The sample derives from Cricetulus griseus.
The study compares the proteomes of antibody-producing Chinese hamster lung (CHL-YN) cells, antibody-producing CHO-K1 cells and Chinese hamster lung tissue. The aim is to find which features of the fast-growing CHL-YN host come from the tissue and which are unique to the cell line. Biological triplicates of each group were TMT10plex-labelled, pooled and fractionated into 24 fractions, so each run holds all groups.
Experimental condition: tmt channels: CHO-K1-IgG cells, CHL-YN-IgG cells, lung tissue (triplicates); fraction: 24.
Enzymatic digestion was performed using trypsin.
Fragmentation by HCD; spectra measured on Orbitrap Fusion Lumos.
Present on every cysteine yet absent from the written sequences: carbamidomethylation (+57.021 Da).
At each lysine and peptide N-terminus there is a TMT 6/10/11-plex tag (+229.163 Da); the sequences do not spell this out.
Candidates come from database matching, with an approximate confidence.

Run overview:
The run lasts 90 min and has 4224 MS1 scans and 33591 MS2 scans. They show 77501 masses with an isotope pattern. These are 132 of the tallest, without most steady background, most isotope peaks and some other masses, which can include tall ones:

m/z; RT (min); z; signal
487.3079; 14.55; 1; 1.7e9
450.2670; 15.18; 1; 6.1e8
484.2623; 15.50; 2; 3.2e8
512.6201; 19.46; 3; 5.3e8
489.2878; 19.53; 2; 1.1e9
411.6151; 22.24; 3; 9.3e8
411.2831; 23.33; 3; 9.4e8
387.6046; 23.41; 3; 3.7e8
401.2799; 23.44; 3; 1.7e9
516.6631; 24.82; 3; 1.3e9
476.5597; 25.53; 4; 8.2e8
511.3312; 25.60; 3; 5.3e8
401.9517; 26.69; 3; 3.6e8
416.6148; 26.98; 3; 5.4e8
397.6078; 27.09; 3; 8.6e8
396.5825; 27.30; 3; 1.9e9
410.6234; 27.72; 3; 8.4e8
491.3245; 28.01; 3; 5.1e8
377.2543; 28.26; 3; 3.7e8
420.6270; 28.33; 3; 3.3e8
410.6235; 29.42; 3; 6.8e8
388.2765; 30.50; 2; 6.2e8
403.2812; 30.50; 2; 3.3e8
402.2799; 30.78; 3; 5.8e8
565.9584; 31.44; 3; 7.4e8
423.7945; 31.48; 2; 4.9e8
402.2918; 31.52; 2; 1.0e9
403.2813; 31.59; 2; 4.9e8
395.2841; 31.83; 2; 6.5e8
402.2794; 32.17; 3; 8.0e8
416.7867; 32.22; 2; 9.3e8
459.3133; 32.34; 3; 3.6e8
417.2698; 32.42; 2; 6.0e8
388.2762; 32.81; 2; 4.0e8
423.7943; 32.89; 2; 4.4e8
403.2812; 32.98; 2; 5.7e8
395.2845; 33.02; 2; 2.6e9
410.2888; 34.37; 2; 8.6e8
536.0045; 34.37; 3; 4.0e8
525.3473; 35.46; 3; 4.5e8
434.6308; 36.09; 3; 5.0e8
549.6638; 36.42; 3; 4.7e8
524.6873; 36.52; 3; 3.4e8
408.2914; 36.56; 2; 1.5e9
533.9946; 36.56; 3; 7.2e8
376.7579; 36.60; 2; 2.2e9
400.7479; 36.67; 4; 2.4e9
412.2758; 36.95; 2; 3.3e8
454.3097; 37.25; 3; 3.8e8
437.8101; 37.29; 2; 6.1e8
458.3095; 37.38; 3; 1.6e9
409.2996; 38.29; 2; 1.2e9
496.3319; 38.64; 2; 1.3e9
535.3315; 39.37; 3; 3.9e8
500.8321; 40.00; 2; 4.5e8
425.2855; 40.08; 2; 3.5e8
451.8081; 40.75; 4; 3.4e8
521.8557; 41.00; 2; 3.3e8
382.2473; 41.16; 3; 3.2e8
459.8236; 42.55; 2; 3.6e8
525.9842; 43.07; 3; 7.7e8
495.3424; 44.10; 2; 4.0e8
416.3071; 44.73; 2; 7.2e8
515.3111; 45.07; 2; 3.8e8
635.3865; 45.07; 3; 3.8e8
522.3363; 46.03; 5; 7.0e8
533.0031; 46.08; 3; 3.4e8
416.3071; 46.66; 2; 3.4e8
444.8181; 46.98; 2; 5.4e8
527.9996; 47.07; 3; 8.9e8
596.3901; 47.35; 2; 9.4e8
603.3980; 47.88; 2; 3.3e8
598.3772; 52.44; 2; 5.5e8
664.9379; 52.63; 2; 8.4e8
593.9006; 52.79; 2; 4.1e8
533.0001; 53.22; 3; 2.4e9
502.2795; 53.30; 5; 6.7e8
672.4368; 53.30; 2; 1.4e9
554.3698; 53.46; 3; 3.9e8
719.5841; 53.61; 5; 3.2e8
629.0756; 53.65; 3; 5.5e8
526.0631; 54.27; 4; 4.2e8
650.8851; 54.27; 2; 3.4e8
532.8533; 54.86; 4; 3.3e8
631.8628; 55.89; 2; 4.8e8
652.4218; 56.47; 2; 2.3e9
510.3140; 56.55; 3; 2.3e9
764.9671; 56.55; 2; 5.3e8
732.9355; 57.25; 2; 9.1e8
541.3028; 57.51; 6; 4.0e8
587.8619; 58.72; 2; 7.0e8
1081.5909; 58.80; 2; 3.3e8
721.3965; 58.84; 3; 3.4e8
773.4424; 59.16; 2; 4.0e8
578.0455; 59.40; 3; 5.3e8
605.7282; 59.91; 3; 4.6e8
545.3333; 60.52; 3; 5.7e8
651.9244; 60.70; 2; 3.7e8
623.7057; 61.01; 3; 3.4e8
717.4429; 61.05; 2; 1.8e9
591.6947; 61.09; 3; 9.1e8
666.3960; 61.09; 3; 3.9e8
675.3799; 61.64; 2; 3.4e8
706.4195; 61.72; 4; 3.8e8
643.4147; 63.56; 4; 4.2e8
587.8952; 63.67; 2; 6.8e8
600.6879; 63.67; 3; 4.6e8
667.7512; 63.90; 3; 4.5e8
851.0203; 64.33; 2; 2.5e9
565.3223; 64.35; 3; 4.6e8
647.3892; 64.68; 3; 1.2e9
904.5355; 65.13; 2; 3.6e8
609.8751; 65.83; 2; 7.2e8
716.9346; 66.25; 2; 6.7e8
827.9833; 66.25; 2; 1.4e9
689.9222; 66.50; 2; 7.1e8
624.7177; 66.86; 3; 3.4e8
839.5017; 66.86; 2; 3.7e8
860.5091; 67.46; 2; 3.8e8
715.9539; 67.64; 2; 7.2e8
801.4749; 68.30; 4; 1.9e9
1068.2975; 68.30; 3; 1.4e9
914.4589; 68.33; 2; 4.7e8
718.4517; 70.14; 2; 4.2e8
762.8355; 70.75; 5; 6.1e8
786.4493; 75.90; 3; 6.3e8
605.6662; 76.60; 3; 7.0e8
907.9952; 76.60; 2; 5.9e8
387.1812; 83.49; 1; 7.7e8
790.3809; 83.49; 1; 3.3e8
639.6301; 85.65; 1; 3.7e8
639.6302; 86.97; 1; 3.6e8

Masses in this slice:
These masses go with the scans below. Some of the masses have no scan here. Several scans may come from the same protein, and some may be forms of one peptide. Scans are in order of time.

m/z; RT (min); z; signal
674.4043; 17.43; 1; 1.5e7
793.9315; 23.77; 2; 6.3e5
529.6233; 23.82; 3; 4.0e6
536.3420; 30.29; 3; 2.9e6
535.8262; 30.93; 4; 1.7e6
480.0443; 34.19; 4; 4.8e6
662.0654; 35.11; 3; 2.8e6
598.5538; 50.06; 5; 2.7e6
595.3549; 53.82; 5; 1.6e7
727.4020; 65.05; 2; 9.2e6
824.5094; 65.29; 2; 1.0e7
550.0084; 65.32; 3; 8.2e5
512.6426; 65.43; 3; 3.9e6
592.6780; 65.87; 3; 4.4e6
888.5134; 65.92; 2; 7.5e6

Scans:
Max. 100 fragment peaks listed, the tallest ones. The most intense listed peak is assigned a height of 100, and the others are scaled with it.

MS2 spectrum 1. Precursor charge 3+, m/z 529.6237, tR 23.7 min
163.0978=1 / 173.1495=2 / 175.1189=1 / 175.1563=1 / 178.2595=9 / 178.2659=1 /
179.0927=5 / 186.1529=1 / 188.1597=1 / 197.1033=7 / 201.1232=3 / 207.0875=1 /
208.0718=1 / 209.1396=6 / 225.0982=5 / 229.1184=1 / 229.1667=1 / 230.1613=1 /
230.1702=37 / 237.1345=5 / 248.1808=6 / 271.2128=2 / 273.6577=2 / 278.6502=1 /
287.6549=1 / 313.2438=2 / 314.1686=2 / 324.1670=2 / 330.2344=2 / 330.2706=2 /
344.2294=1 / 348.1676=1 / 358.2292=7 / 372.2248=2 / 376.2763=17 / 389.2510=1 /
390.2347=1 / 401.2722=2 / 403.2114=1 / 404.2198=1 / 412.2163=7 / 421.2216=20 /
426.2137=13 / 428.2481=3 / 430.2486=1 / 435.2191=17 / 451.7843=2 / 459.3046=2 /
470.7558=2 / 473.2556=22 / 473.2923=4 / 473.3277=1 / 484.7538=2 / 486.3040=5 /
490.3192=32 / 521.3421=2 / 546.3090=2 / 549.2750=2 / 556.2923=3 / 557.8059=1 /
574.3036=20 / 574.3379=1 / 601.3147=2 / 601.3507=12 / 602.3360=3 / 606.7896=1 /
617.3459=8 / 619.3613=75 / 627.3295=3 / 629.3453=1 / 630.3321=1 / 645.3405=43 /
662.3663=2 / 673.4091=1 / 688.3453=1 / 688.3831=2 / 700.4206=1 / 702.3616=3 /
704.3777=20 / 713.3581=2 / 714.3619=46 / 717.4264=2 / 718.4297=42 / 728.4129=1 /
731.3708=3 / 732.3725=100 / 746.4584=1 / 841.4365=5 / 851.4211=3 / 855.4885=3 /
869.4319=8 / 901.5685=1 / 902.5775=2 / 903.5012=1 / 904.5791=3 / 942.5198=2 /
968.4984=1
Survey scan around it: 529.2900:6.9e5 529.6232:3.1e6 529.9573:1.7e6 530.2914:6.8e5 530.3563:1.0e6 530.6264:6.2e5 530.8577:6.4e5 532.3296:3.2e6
Assigned peaks:
y1 +K	376.2763
y2 +N	490.3192
y3 +E	619.3613
y4 +V	718.4297
y5 +H	855.4885
y5 2+	428.2481
y6 +S	942.5198
y8 2+ +TA	557.8059
b1 +Q	358.2292
b2 +D	473.2556
b3 +T	574.3036
b4 +A	645.3405
b5 +S	732.3725
b6 +H	869.4319
b6 2+	435.2191
b7 +V	968.4984
b7 2+	484.7538
b8 2+ +E	549.2750
y2-NH3	473.2923
y3-H2O	601.3507
y3-NH3	602.3360
y4-H2O	700.4206
b3-H2O	556.2923
b4-H2O	627.3295
b5-H2O	714.3619
b6-H2O	851.4211
b6-H2O 2+	426.2137
a1	330.2344
a3	546.3090
a4	617.3459
a5	704.3777
a6	841.4365
int SH-CO	197.1033
int VE-CO	201.1232
int SH-H2O	207.0875
int HV-CO	209.1396
int SH	225.0982
int VE	229.1184
int HV	237.1345
int SHV	324.1670
intact tag	230.1702
Proposed sequence: QDTASHVENK
Chance of being right: 99%
Protein: Condensin complex subunit 2 (Ncaph, A0A9J7JTW2)

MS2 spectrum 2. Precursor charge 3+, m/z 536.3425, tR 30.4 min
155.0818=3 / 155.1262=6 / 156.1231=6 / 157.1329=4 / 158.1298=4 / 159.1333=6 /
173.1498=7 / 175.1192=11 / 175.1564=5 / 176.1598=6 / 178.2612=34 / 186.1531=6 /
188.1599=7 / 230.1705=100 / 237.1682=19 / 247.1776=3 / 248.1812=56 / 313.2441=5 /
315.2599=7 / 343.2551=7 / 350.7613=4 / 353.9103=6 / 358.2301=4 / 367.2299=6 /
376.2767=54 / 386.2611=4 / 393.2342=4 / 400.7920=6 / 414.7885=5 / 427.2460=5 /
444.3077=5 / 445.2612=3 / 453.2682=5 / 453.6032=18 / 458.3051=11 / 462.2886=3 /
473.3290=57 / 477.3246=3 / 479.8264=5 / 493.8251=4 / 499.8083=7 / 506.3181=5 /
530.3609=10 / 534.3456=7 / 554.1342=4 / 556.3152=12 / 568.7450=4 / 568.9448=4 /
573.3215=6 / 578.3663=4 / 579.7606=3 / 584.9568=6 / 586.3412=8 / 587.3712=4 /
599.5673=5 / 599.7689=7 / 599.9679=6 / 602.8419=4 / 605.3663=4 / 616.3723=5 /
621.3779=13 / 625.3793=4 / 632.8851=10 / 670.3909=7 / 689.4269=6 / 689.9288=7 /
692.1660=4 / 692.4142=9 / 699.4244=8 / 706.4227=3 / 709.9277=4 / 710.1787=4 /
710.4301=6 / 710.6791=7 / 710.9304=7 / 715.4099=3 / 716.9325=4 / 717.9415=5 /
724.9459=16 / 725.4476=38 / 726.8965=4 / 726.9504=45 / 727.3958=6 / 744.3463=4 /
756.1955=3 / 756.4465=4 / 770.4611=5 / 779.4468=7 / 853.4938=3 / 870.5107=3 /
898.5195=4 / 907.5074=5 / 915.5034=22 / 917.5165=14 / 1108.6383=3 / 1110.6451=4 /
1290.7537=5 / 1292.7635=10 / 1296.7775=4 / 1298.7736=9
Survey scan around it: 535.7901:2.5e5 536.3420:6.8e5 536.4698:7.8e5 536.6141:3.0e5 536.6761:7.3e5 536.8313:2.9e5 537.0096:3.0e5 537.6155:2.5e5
Assigned peaks:
y1 +K	376.2767
y2 +T	477.3246
y3 +G	534.3456
y4 +S	621.3779
y5 +A	692.4142
y6 +S	779.4468
y7 +Q	907.5074
y8 2+ +K	632.8851
b1 +I	343.2551
b2 2+ +K	350.7613
b3 2+ +Q	414.7885
b4 2+ +S	458.3051
b5 2+ +A	493.8251
b8 2+ +SGT	616.3723
a1	315.2599
intact tag	230.1705
Proposed sequence: IKQSASGTK
Chance of being right: 99%
Protein: ATP-dependent 6-phosphofructokinase (Pfkl, A0A8C2M7T8)

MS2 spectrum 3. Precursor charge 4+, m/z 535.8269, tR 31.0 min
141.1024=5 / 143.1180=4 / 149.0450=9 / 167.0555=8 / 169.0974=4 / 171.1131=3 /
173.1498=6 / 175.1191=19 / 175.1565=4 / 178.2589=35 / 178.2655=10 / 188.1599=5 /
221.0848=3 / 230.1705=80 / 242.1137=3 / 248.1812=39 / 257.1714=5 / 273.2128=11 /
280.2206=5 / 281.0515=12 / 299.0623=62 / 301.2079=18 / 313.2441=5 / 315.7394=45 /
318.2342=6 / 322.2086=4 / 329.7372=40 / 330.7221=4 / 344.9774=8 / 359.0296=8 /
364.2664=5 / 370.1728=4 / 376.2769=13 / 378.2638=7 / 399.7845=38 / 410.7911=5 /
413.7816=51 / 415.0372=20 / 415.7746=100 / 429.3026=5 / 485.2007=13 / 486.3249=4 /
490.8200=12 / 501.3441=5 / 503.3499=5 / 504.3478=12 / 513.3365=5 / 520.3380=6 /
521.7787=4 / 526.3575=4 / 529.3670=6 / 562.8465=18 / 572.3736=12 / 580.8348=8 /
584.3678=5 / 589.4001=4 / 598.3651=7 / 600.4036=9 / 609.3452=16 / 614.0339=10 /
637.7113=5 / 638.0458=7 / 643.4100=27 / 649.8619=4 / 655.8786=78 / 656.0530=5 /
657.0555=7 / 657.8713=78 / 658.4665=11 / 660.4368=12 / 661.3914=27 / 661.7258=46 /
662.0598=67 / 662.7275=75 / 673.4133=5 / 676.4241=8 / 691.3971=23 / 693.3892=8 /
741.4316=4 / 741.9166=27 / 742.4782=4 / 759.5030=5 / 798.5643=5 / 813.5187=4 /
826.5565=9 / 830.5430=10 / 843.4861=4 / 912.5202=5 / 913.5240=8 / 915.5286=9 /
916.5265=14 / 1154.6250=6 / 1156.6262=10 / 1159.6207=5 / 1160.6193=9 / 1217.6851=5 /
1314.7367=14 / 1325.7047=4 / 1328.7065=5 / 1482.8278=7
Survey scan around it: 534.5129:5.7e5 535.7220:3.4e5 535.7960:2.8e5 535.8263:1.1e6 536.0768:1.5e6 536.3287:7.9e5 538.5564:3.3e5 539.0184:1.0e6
Assigned peaks:
y1 +R	175.1191
y3 +GK	589.4001
y4 +A	660.4368
y4 2+	330.7221
y5 +V	759.5030
y6 +A	830.5430
y6 2+	415.7746
y10 2+	580.8348
y11 +G	1217.6851
y11 2+	609.3452
y12 +P	1314.7367
y12 2+	657.8713
y13 2+ +A	693.3892
y14 +P	1482.8278
y14 2+	741.9166
y15 3+ +K	614.0339
b1 +A	301.2079
b2 +K	658.4665
b2 2+	329.7372
b3 2+ +P	378.2638
b4 +A	826.5565
b4 2+	413.7816
b6 2+ +PG	490.8200
b8 2+ +SG	562.8465
b9 2+ +A	598.3651
b10 2+ +D	655.8786
b11 2+ +A	691.3971
y3-NH3	572.3736
y4-NH3	643.4100
y4-NH3 2+	322.2086
y5-NH3	742.4782
y6-NH3	813.5187
a1	273.2128
a4	798.5643
int PA-CO	141.1024
int AV-CO	143.1180
int PA	169.0974
int AV	171.1131
int PGS	242.1137
int PGSGA	370.1728
int PGSGAD	485.2007
int AGK	486.3249
int KPA	526.3575
intact tag	230.1705
Proposed sequence: AKPAPGSGADAVAGKR
Chance of being right: 99%
Protein: U3 small nucleolar RNA-interacting protein 2 (Rrp9, G3H897)

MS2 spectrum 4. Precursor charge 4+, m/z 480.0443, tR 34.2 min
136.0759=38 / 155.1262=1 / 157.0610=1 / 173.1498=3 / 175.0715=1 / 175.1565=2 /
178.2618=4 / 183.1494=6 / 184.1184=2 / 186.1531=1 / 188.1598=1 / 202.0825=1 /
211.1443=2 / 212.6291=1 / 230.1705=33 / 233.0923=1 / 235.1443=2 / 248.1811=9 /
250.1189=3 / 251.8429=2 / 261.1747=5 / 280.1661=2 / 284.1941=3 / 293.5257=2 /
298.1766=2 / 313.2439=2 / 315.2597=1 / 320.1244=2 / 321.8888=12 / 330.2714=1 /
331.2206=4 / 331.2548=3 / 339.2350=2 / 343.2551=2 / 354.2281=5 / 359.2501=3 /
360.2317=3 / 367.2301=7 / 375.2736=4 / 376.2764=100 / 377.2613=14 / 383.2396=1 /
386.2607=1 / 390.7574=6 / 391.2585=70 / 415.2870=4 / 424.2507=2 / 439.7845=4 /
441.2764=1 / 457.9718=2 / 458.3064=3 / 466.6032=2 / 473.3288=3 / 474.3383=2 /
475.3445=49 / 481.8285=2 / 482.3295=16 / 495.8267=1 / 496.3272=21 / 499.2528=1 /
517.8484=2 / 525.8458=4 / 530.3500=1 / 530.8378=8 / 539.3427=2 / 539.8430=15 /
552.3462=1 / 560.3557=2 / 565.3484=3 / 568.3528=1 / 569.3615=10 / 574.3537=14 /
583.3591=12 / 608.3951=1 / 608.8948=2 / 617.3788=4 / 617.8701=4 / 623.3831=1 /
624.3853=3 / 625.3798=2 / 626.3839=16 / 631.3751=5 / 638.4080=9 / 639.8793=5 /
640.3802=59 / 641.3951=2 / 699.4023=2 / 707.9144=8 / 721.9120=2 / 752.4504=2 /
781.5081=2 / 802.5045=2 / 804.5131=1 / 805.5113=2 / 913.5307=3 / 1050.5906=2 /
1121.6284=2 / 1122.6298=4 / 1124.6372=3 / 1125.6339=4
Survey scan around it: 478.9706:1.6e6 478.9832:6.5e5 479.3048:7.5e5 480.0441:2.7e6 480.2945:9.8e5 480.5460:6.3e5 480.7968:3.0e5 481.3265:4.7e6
Assigned peaks:
y1 +K	376.2764
y2 +V	475.3445
y3 +Y	638.4080
y4 +N	752.4504
b1 +H	367.2301
b1 2+	184.1184
b2 +G	424.2507
b2 2+	212.6291
b3 +K	781.5081
b3 2+	391.2585
b3 3+	261.1747
b4 2+ +P	439.7845
b4 3+	293.5257
b5 2+ +I	496.3272
b5 3+	331.2206
b6 2+ +S	539.8430
b6 3+	360.2317
b7 2+ +S	583.3591
b8 2+ +N	640.3802
b9 2+ +Y	721.9120
y1-NH3	359.2501
b6-H2O 2+	530.8378
b7-H2O 2+	574.3537
b8-H2O 2+	631.3751
a1	339.2350
int SS-H2O	157.0610
int SS	175.0715
int PI-CO	183.1494
int SN	202.0825
int PI	211.1443
int PIS-H2O	280.1661
int PIS	298.1766
int GK	415.2870
int PISSN	499.2528
immonium Y	136.0759
intact tag	230.1705
Proposed sequence: HGKPISSNYVK
Chance of being right: 99%
Protein: ATP-dependent 6-phosphofructokinase (Pfkl, A0A8C2M7T8)

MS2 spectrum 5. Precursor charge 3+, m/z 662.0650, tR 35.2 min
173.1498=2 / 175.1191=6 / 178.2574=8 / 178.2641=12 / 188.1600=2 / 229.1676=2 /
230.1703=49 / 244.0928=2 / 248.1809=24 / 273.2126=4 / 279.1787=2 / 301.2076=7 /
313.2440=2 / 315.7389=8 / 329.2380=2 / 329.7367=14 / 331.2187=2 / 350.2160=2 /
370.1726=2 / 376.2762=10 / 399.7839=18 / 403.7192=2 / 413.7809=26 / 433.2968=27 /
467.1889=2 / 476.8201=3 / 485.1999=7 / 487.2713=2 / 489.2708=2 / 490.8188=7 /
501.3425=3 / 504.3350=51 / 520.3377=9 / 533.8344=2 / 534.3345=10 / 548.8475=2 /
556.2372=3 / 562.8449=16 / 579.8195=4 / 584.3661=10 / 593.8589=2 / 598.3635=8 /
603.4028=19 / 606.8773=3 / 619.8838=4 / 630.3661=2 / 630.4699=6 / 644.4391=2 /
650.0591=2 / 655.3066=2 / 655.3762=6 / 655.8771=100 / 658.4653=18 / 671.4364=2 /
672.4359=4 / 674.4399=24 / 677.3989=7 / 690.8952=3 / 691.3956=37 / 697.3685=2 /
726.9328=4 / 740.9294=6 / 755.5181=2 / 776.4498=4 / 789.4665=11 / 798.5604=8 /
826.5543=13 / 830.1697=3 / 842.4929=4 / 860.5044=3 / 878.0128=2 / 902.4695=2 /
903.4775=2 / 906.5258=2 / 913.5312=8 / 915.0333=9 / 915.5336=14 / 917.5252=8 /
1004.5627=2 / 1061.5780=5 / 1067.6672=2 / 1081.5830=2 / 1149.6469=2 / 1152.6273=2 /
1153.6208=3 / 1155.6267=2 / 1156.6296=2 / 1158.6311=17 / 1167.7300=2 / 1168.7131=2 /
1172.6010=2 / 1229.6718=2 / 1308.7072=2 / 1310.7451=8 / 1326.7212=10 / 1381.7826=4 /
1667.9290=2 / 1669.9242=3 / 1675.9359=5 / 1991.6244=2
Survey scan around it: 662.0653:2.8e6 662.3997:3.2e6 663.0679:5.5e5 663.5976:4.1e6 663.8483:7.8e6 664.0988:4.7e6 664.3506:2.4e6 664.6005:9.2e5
Against scan 3, this peptide measures about 156.11 Da lighter. Shared peaks include scan 3's b2 2+, b4, b4 2+, b6 2+, b8 2+, b9 2+, b10 2+ and b11 2+. Moved by the same mass: that scan's y3 to 433.2968 (y2 here), y4 to 504.3350 (y3 here), y5 to 603.4028 (y4 here), y6 to 674.4399 (y5 here), y11 to 1061.5780 (y10 here).
Assigned peaks:
y1 +K	376.2762
y2 +G	433.2968
y3 +A	504.3350
y4 +V	603.4028
y5 +A	674.4399
y6 +D	789.4665
y7 +A	860.5044
y8 +G	917.5252
y9 +S	1004.5627
y10 +G	1061.5780
y11 +P	1158.6311
y11 2+	579.8195
y12 +A	1229.6718
y13 +P	1326.7212
y14 2+ +K	842.4929
b1 +A	301.2076
b2 +K	658.4653
b2 2+	329.7367
b3 +P	755.5181
b4 +A	826.5543
b4 2+	413.7809
b6 2+ +PG	490.8188
b7 +S	1067.6672
b7 2+	534.3345
b8 2+ +G	562.8449
b9 2+ +A	598.3635
b10 +D	1310.7451
b10 2+	655.8771
b11 +A	1381.7826
b11 2+	691.3956
b12 2+ +V	740.9294
b13 2+ +A	776.4498
y13-H2O	1308.7072
a1	273.2126
a2	630.4699
a4	798.5604
int GAD	244.0928
int PGSGA	370.1726
int PGSGAD	485.1999
intact tag	230.1703
Proposed sequence: AKPAPGSGADAVAGK
Chance of being right: 99%
Protein: U3 small nucleolar RNA-interacting protein 2 (Rrp9, G3H897)

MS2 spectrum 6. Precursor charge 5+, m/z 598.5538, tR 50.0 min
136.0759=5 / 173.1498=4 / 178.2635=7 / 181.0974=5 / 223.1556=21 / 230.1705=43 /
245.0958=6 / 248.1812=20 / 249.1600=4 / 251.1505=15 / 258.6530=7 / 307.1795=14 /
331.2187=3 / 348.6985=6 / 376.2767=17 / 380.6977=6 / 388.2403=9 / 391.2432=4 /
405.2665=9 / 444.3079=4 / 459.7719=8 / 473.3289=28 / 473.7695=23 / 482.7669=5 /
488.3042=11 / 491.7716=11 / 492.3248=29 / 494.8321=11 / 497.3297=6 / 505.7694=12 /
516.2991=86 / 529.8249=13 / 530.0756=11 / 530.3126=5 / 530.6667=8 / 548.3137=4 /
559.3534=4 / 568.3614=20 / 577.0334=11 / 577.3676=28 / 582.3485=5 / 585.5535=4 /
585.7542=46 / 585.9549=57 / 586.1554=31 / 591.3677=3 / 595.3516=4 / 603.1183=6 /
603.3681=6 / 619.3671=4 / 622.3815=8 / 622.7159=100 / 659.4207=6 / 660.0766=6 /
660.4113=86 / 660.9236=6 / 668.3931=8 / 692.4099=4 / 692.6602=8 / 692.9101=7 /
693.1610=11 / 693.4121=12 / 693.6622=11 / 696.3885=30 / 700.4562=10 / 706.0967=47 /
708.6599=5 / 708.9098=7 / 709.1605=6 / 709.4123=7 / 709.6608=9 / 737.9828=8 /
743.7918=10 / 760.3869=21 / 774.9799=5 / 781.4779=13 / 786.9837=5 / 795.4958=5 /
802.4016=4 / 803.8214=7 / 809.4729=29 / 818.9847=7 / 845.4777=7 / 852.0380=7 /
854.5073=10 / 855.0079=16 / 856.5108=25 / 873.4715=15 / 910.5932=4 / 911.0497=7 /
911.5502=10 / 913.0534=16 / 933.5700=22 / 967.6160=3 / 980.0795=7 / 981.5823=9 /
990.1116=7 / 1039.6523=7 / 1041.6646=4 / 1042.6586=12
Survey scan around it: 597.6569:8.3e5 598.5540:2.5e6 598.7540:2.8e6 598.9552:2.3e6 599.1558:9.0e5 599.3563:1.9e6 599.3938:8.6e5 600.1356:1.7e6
Assigned peaks:
y1 +K	376.2767
y2 +P	473.3289
y4 2+ +GK	444.3079
y5 2+ +T	494.8321
y6 2+ +E	559.3534
y7 2+ +K	737.9828
y7 3+	492.3248
y8 2+ +D	795.4958
y8 3+	530.6667
y9 2+ +L	852.0380
y9 3+	568.3614
y10 2+ +Y	933.5700
y10 3+	622.7159
y11 2+ +I	990.1116
y11 3+	660.4113
y12 3+ +H	706.0967
y13 3+ +I	743.7918
b1 +T	331.2187
b2 +G	388.2403
b3 +Q	516.2991
b5 +PM[Oxidation]	760.3869
b6 +I	873.4715
b7 2+ +H	505.7694
y8-NH3 2+	786.9837
b5-CH4SO	696.3885
b6-CH4SO	809.4729
a3	488.3042
a6	845.4777
parent-CH4SO 5+	585.7542
int IH-CO	223.1556
int PM[Oxidation]	245.0958
int IH	251.1505
immonium Y	136.0759
intact tag	230.1705
parent-CH4SO 5+ isotope	585.9549
parent-CH4SO 5+ 2nd isotope	586.1554
Proposed sequence: TGQPM[Oxidation]IHIYLDKETGKPK
Chance of being right: 99%
Protein: RNA-binding protein EWS (Ewsr1, A0A8C2LTC7)

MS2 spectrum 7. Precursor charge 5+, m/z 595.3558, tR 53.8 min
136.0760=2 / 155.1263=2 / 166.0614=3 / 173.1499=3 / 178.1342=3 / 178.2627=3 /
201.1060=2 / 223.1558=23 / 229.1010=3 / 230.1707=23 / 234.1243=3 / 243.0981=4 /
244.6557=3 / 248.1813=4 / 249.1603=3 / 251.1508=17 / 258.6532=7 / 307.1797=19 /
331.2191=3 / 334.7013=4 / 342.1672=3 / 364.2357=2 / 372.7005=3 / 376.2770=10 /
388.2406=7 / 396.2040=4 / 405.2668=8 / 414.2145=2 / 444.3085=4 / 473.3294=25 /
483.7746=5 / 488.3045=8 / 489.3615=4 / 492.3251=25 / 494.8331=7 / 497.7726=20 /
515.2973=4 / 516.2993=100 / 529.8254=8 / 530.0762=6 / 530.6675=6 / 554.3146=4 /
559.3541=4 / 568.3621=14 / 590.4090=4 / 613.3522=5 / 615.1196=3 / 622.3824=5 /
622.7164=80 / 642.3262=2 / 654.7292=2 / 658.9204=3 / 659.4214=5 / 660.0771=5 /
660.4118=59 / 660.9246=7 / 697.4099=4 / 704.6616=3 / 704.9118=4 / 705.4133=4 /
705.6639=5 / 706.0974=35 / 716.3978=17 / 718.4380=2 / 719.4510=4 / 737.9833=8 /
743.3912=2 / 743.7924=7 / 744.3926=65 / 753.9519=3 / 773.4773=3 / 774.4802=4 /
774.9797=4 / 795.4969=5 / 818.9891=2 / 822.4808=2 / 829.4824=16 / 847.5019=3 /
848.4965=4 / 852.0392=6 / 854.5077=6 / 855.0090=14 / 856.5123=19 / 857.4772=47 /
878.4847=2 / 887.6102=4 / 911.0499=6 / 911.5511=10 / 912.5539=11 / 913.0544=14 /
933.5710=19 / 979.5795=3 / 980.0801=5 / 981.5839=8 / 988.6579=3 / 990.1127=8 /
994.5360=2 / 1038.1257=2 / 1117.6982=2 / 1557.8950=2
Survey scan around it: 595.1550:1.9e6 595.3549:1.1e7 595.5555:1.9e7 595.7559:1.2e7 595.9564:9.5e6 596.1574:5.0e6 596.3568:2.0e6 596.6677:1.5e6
Relative to scan 6, this peptide measures about 15.99 Da lighter. The peaks in common include scan 6's y9 2+, y9 3+, y10 2+, y10 3+, y11 2+, y11 3+, y12 3+ and y13 3+. Moved by the same mass, divided by the ion's charge: scan 6's b5 to 744.3926, b6 to 857.4772, b7 2+ to 497.7726.
Assigned peaks:
y1 +K	376.2770
y2 +P	473.3294
y4 +GK	887.6102
y4 2+	444.3085
y5 +T	988.6579
y5 2+	494.8331
y6 +E	1117.6982
y6 2+	559.3541
y7 2+ +K	737.9833
y7 3+	492.3251
y8 2+ +D	795.4969
y8 3+	530.6675
y9 2+ +L	852.0392
y9 3+	568.3621
y10 2+ +Y	933.5710
y10 3+	622.7164
y11 2+ +I	990.1127
y11 3+	660.4118
y12 3+ +H	706.0974
y13 3+ +I	743.7924
b1 +T	331.2191
b2 +G	388.2406
b3 +Q	516.2993
b4 +P	613.3522
b5 +M	744.3926
b6 +I	857.4772
b7 +H	994.5360
b7 2+	497.7726
b8 2+ +I	554.3146
a3	488.3045
a5	716.3978
a6	829.4824
int PM-CO	201.1060
int IH-CO	223.1558
int PM	229.1010
int IH	251.1508
int IHI	364.2357
int HIY	414.2145
immonium Y	136.0760
intact tag	230.1707
Proposed sequence: TGQPMIHIYLDKETGKPK
Chance of being right: 99%
Protein: RNA-binding protein EWS (Ewsr1, A0A8C2LTC7)

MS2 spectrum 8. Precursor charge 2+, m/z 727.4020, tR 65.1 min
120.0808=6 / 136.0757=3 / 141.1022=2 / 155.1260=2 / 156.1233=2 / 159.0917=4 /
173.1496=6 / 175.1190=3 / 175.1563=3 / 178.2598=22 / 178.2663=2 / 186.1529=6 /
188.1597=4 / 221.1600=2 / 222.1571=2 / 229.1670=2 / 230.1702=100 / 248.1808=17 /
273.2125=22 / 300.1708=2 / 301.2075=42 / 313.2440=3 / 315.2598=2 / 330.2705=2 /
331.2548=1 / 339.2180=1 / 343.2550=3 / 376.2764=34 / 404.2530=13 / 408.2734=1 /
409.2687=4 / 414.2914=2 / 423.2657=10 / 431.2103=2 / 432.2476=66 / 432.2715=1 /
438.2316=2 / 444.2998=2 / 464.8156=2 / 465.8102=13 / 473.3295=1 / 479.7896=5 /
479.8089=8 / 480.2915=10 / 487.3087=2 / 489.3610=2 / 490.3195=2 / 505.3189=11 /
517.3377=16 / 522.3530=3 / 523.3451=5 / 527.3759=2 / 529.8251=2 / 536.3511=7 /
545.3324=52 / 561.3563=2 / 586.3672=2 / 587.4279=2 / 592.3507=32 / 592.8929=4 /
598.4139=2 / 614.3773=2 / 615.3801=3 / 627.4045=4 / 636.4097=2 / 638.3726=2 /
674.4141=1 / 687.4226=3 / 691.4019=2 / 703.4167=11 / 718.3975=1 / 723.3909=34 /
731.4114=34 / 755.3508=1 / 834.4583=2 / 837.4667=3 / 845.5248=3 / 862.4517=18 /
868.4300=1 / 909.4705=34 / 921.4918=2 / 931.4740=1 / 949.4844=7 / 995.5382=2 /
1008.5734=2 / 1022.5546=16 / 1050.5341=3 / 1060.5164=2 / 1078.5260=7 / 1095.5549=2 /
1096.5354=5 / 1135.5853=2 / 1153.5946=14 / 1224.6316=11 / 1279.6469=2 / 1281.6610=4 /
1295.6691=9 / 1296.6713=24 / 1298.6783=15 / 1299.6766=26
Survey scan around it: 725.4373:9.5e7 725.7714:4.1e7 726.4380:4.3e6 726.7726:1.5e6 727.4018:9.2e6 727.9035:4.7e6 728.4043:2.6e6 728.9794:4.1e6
Assigned peaks:
y1 +K	376.2764
y2 +E	505.3189
y3 +S	592.3507
y4 +M	723.3909
y5 +W	909.4705
y6 +L	1022.5546
y7 +M	1153.5946
b1 +A	301.2075
b2 +M	432.2476
b3 +L	545.3324
b4 +W	731.4114
b5 +M	862.4517
b6 +S	949.4844
b7 +E	1078.5260
y2-H2O	487.3087
y7-H2O	1135.5853
b6-H2O	931.4740
b7-H2O	1060.5164
a1	273.2125
a2	404.2530
a3	517.3377
a4	703.4167
a5	834.4583
a6	921.4918
a7	1050.5341
parent-H2O 2+	718.3975
int LW	300.1708
int MLW	431.2103
immonium W	159.0917
intact tag	230.1702
Proposed sequence: AMLWMSEK
Chance of being right: 99%
Protein: ATP-dependent 6-phosphofructokinase (Pfkl, A0A8C2M7T8)

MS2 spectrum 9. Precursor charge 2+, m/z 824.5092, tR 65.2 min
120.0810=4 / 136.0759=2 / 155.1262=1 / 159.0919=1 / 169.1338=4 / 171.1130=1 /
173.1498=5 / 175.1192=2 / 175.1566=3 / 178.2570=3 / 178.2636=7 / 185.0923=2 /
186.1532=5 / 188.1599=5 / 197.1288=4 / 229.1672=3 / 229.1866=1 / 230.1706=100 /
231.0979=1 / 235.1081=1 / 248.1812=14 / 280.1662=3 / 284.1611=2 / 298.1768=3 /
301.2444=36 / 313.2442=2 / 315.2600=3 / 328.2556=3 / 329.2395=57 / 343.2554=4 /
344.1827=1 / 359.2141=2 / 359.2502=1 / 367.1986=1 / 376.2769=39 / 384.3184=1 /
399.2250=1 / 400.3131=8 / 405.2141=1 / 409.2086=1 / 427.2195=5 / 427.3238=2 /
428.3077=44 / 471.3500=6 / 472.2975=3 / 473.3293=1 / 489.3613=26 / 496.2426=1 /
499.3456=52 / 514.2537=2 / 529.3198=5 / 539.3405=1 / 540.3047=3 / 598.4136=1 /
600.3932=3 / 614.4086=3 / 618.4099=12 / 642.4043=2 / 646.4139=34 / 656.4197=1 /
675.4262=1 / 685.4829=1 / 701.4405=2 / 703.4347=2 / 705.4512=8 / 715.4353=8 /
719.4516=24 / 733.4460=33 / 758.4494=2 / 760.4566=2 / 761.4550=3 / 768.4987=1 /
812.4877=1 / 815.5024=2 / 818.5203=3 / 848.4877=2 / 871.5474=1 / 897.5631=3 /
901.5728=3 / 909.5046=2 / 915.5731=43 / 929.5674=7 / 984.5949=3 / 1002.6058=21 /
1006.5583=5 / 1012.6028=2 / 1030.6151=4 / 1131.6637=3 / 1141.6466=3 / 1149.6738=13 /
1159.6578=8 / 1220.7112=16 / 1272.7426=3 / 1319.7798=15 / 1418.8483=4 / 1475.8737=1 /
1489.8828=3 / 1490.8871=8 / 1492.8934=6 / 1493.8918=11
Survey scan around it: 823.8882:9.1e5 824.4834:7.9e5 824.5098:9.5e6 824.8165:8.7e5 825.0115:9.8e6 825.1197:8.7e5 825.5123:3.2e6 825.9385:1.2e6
Assigned peaks:
y1 +K	376.2769
y2 +L	489.3613
y3 +E	618.4099
y4 +T	719.4516
y5 +V	818.5203
y6 +P	915.5731
y7 +S	1002.6058
y8 +F	1149.6738
y9 +A	1220.7112
y10 +V	1319.7798
b1 +V	329.2395
b2 +V	428.3077
b3 +A	499.3456
b4 +F	646.4139
b5 +S	733.4460
b7 +PV	929.5674
b8 +T	1030.6151
b9 +E	1159.6578
b10 +L	1272.7426
y1-NH3	359.2502
y3-H2O	600.3932
y4-H2O	701.4405
y6-H2O	897.5631
y7-H2O	984.5949
y8-H2O	1131.6637
b5-H2O	715.4353
b6-H2O	812.4877
b8-H2O	1012.6028
b9-H2O	1141.6466
a1	301.2444
a2	400.3131
a3	471.3500
a5	705.4512
a7	901.5728
parent-H2O 2+	815.5024
int PV-CO	169.1338
int VA	171.1130
int SP	185.0923
int PV	197.1288
int TE	231.0979
int FS	235.1081
int PVT-H2O	280.1662
int SPV	284.1611
int PVT	298.1768
int TEL	344.1827
int VAFS	405.2141
int PVTE	427.2195
int PVTEL	540.3047
immonium F	120.0810
intact tag	230.1706
Proposed sequence: VVAFSPVTELK
Chance of being right: 99%
Protein: ATP-dependent 6-phosphofructokinase (Pfkl, A0A8C2M7T8)

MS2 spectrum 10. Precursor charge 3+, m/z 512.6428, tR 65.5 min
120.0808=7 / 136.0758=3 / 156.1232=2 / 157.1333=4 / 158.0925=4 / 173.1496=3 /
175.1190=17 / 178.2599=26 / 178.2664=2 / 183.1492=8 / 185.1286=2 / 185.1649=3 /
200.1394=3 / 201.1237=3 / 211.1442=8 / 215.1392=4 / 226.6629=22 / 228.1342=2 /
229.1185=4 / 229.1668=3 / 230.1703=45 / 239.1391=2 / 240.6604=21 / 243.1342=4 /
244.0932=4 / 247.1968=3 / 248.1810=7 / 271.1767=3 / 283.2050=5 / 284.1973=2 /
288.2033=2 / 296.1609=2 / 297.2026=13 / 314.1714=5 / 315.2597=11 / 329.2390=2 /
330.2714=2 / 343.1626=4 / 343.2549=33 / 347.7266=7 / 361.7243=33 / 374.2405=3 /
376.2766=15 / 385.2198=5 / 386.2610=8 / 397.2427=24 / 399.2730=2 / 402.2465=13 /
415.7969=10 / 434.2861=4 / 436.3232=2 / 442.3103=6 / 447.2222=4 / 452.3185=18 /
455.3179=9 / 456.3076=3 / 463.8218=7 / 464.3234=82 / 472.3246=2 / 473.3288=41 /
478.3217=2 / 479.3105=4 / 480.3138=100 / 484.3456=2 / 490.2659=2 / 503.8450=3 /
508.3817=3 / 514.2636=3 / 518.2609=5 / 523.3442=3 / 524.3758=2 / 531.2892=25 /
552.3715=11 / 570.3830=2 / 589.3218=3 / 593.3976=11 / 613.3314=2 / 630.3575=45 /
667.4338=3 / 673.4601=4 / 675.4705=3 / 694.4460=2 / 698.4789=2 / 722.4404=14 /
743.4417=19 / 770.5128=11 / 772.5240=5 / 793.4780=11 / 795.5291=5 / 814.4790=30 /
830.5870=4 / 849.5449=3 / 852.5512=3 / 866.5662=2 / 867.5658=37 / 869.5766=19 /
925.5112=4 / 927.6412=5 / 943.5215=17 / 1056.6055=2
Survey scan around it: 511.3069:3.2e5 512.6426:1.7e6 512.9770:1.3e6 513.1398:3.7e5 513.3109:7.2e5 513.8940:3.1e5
Assigned peaks:
y1 +R	175.1190
y2 +L	288.2033
y3 +N	402.2465
y4 +E	531.2892
y5 +V	630.3575
y6 +I	743.4417
y7 +A	814.4790
y8 +E	943.5215
y9 +L	1056.6055
b1 +L	343.2549
b2 +H	480.3138
b2 2+	240.6604
b3 +L	593.3976
b3 2+	297.2026
b4 +E	722.4404
b4 2+	361.7243
b5 +A	793.4780
b5 2+	397.2427
y1-NH3	158.0925
y2-NH3	271.1767
y3-NH3	385.2198
y4-NH3	514.2636
y5-NH3	613.3314
y8-H2O	925.5112
a1	315.2597
a2	452.3185
a4	694.4460
int AI-CO	157.1333
int AI	185.1286
int NL-CO	200.1394
int VE-CO	201.1237
int LE-CO	215.1392
int NL	228.1342
int VE	229.1185
int LE	243.1342
int EN	244.0932
int AIV	284.1973
int LEA-H2O	296.1609
int LEA	314.1714
int VEN	343.1626
intact tag	230.1703
Proposed sequence: LHLEAIVENLR
Chance of being right: 99%
Protein: ATP-dependent 6-phosphofructokinase (Pfkl, A0A8C2M7T8)

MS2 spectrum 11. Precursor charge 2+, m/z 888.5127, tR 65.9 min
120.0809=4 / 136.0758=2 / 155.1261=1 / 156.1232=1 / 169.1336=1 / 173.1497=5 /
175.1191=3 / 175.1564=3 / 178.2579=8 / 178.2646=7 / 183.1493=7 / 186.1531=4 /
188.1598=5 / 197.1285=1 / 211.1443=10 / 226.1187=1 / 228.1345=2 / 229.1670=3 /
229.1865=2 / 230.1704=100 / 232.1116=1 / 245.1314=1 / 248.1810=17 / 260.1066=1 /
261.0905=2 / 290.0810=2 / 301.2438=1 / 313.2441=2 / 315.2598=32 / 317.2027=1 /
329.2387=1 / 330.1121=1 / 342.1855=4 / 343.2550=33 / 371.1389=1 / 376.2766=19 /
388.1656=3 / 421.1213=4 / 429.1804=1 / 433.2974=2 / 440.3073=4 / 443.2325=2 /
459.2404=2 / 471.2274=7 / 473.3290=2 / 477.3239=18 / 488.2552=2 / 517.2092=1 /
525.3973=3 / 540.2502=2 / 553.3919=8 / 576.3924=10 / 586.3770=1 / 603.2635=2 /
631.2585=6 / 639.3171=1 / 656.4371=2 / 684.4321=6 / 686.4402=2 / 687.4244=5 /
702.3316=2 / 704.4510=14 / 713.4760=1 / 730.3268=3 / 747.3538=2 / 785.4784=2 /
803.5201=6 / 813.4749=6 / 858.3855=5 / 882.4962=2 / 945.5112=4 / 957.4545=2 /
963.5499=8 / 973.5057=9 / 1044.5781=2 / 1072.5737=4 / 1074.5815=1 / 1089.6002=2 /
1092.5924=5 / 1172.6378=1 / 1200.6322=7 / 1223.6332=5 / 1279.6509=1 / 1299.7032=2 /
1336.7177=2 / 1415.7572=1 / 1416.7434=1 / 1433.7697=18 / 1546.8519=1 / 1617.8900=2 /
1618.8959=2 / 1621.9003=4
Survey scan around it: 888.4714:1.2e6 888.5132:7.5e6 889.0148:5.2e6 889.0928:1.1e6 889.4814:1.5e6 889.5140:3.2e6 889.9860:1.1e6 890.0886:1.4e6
Assigned peaks:
y1 +K	376.2766
y2 +T	477.3239
y3 +V	576.3924
y4 +Q	704.4510
y5 +V	803.5201
y6 +C	963.5499
y7 +E	1092.5924
y8 +M	1223.6332
y9 +L	1336.7177
y10 +P	1433.7697
b1 +L	343.2550
b2 +P	440.3073
b3 +L	553.3919
b4 +M	684.4321
b5 +E	813.4749
b6 +C	973.5057
b7 +V	1072.5737
b8 +Q	1200.6322
b9 +V	1299.7032
y4-H2O	686.4402
y4-NH3	687.4244
y7-H2O	1074.5815
y10-H2O	1415.7572
y10-NH3	1416.7434
a1	315.2598
a3	525.3973
a4	656.4371
a5	785.4784
a6	945.5112
a7	1044.5781
a8	1172.6378
int PL-CO	183.1493
int PL	211.1443
int VQ	228.1345
int CV-CO	232.1116
int LM	245.1314
int CV	260.1066
int ME	261.0905
int EC	290.0810
int PLM	342.1855
int CVQ	388.1656
int MEC	421.1213
int PLME	471.2274
int ECVQ	517.2092
int PLMEC	631.2585
int PLMECV	730.3268
intact tag	230.1704
Proposed sequence: LPLMECVQVTK
Chance of being right: 99%
Protein: ATP-dependent 6-phosphofructokinase (Pfkl, A0A8C2M7T8)

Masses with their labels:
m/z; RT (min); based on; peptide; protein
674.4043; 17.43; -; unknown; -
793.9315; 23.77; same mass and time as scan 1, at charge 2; QDTASHVENK; Ncaph
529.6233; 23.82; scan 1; QDTASHVENK; Ncaph
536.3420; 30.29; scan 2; IKQSASGTK; Pfkl
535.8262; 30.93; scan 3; AKPAPGSGADAVAGKR; Rrp9
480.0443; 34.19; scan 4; HGKPISSNYVK; Pfkl
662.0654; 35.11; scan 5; AKPAPGSGADAVAGK; Rrp9
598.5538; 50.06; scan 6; TGQPM[Oxidation]IHIYLDKETGKPK; Ewsr1
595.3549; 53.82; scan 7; TGQPMIHIYLDKETGKPK; Ewsr1
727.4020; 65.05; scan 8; AMLWMSEK; Pfkl
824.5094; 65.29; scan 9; VVAFSPVTELK; Pfkl
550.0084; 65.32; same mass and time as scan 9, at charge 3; VVAFSPVTELK; Pfkl
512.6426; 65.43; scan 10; LHLEAIVENLR; Pfkl
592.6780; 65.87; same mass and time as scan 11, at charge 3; LPLMECVQVTK; Pfkl
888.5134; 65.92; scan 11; LPLMECVQVTK; Pfkl

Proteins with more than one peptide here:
- Scans 2, 4, 8, 9, 10 and 11: 6 peptides of ATP-dependent 6-phosphofructokinase (Pfkl, A0A8C2M7T8). These scans cover residues 270-280, 346-356, 475-485, 555-563, 682-689 and 716-726 of its 780 residues.
- Scans 3 and 5: 2 peptides of U3 small nucleolar RNA-interacting protein 2 (Rrp9, G3H897). These scans cover residues 11-26 of its 475 residues.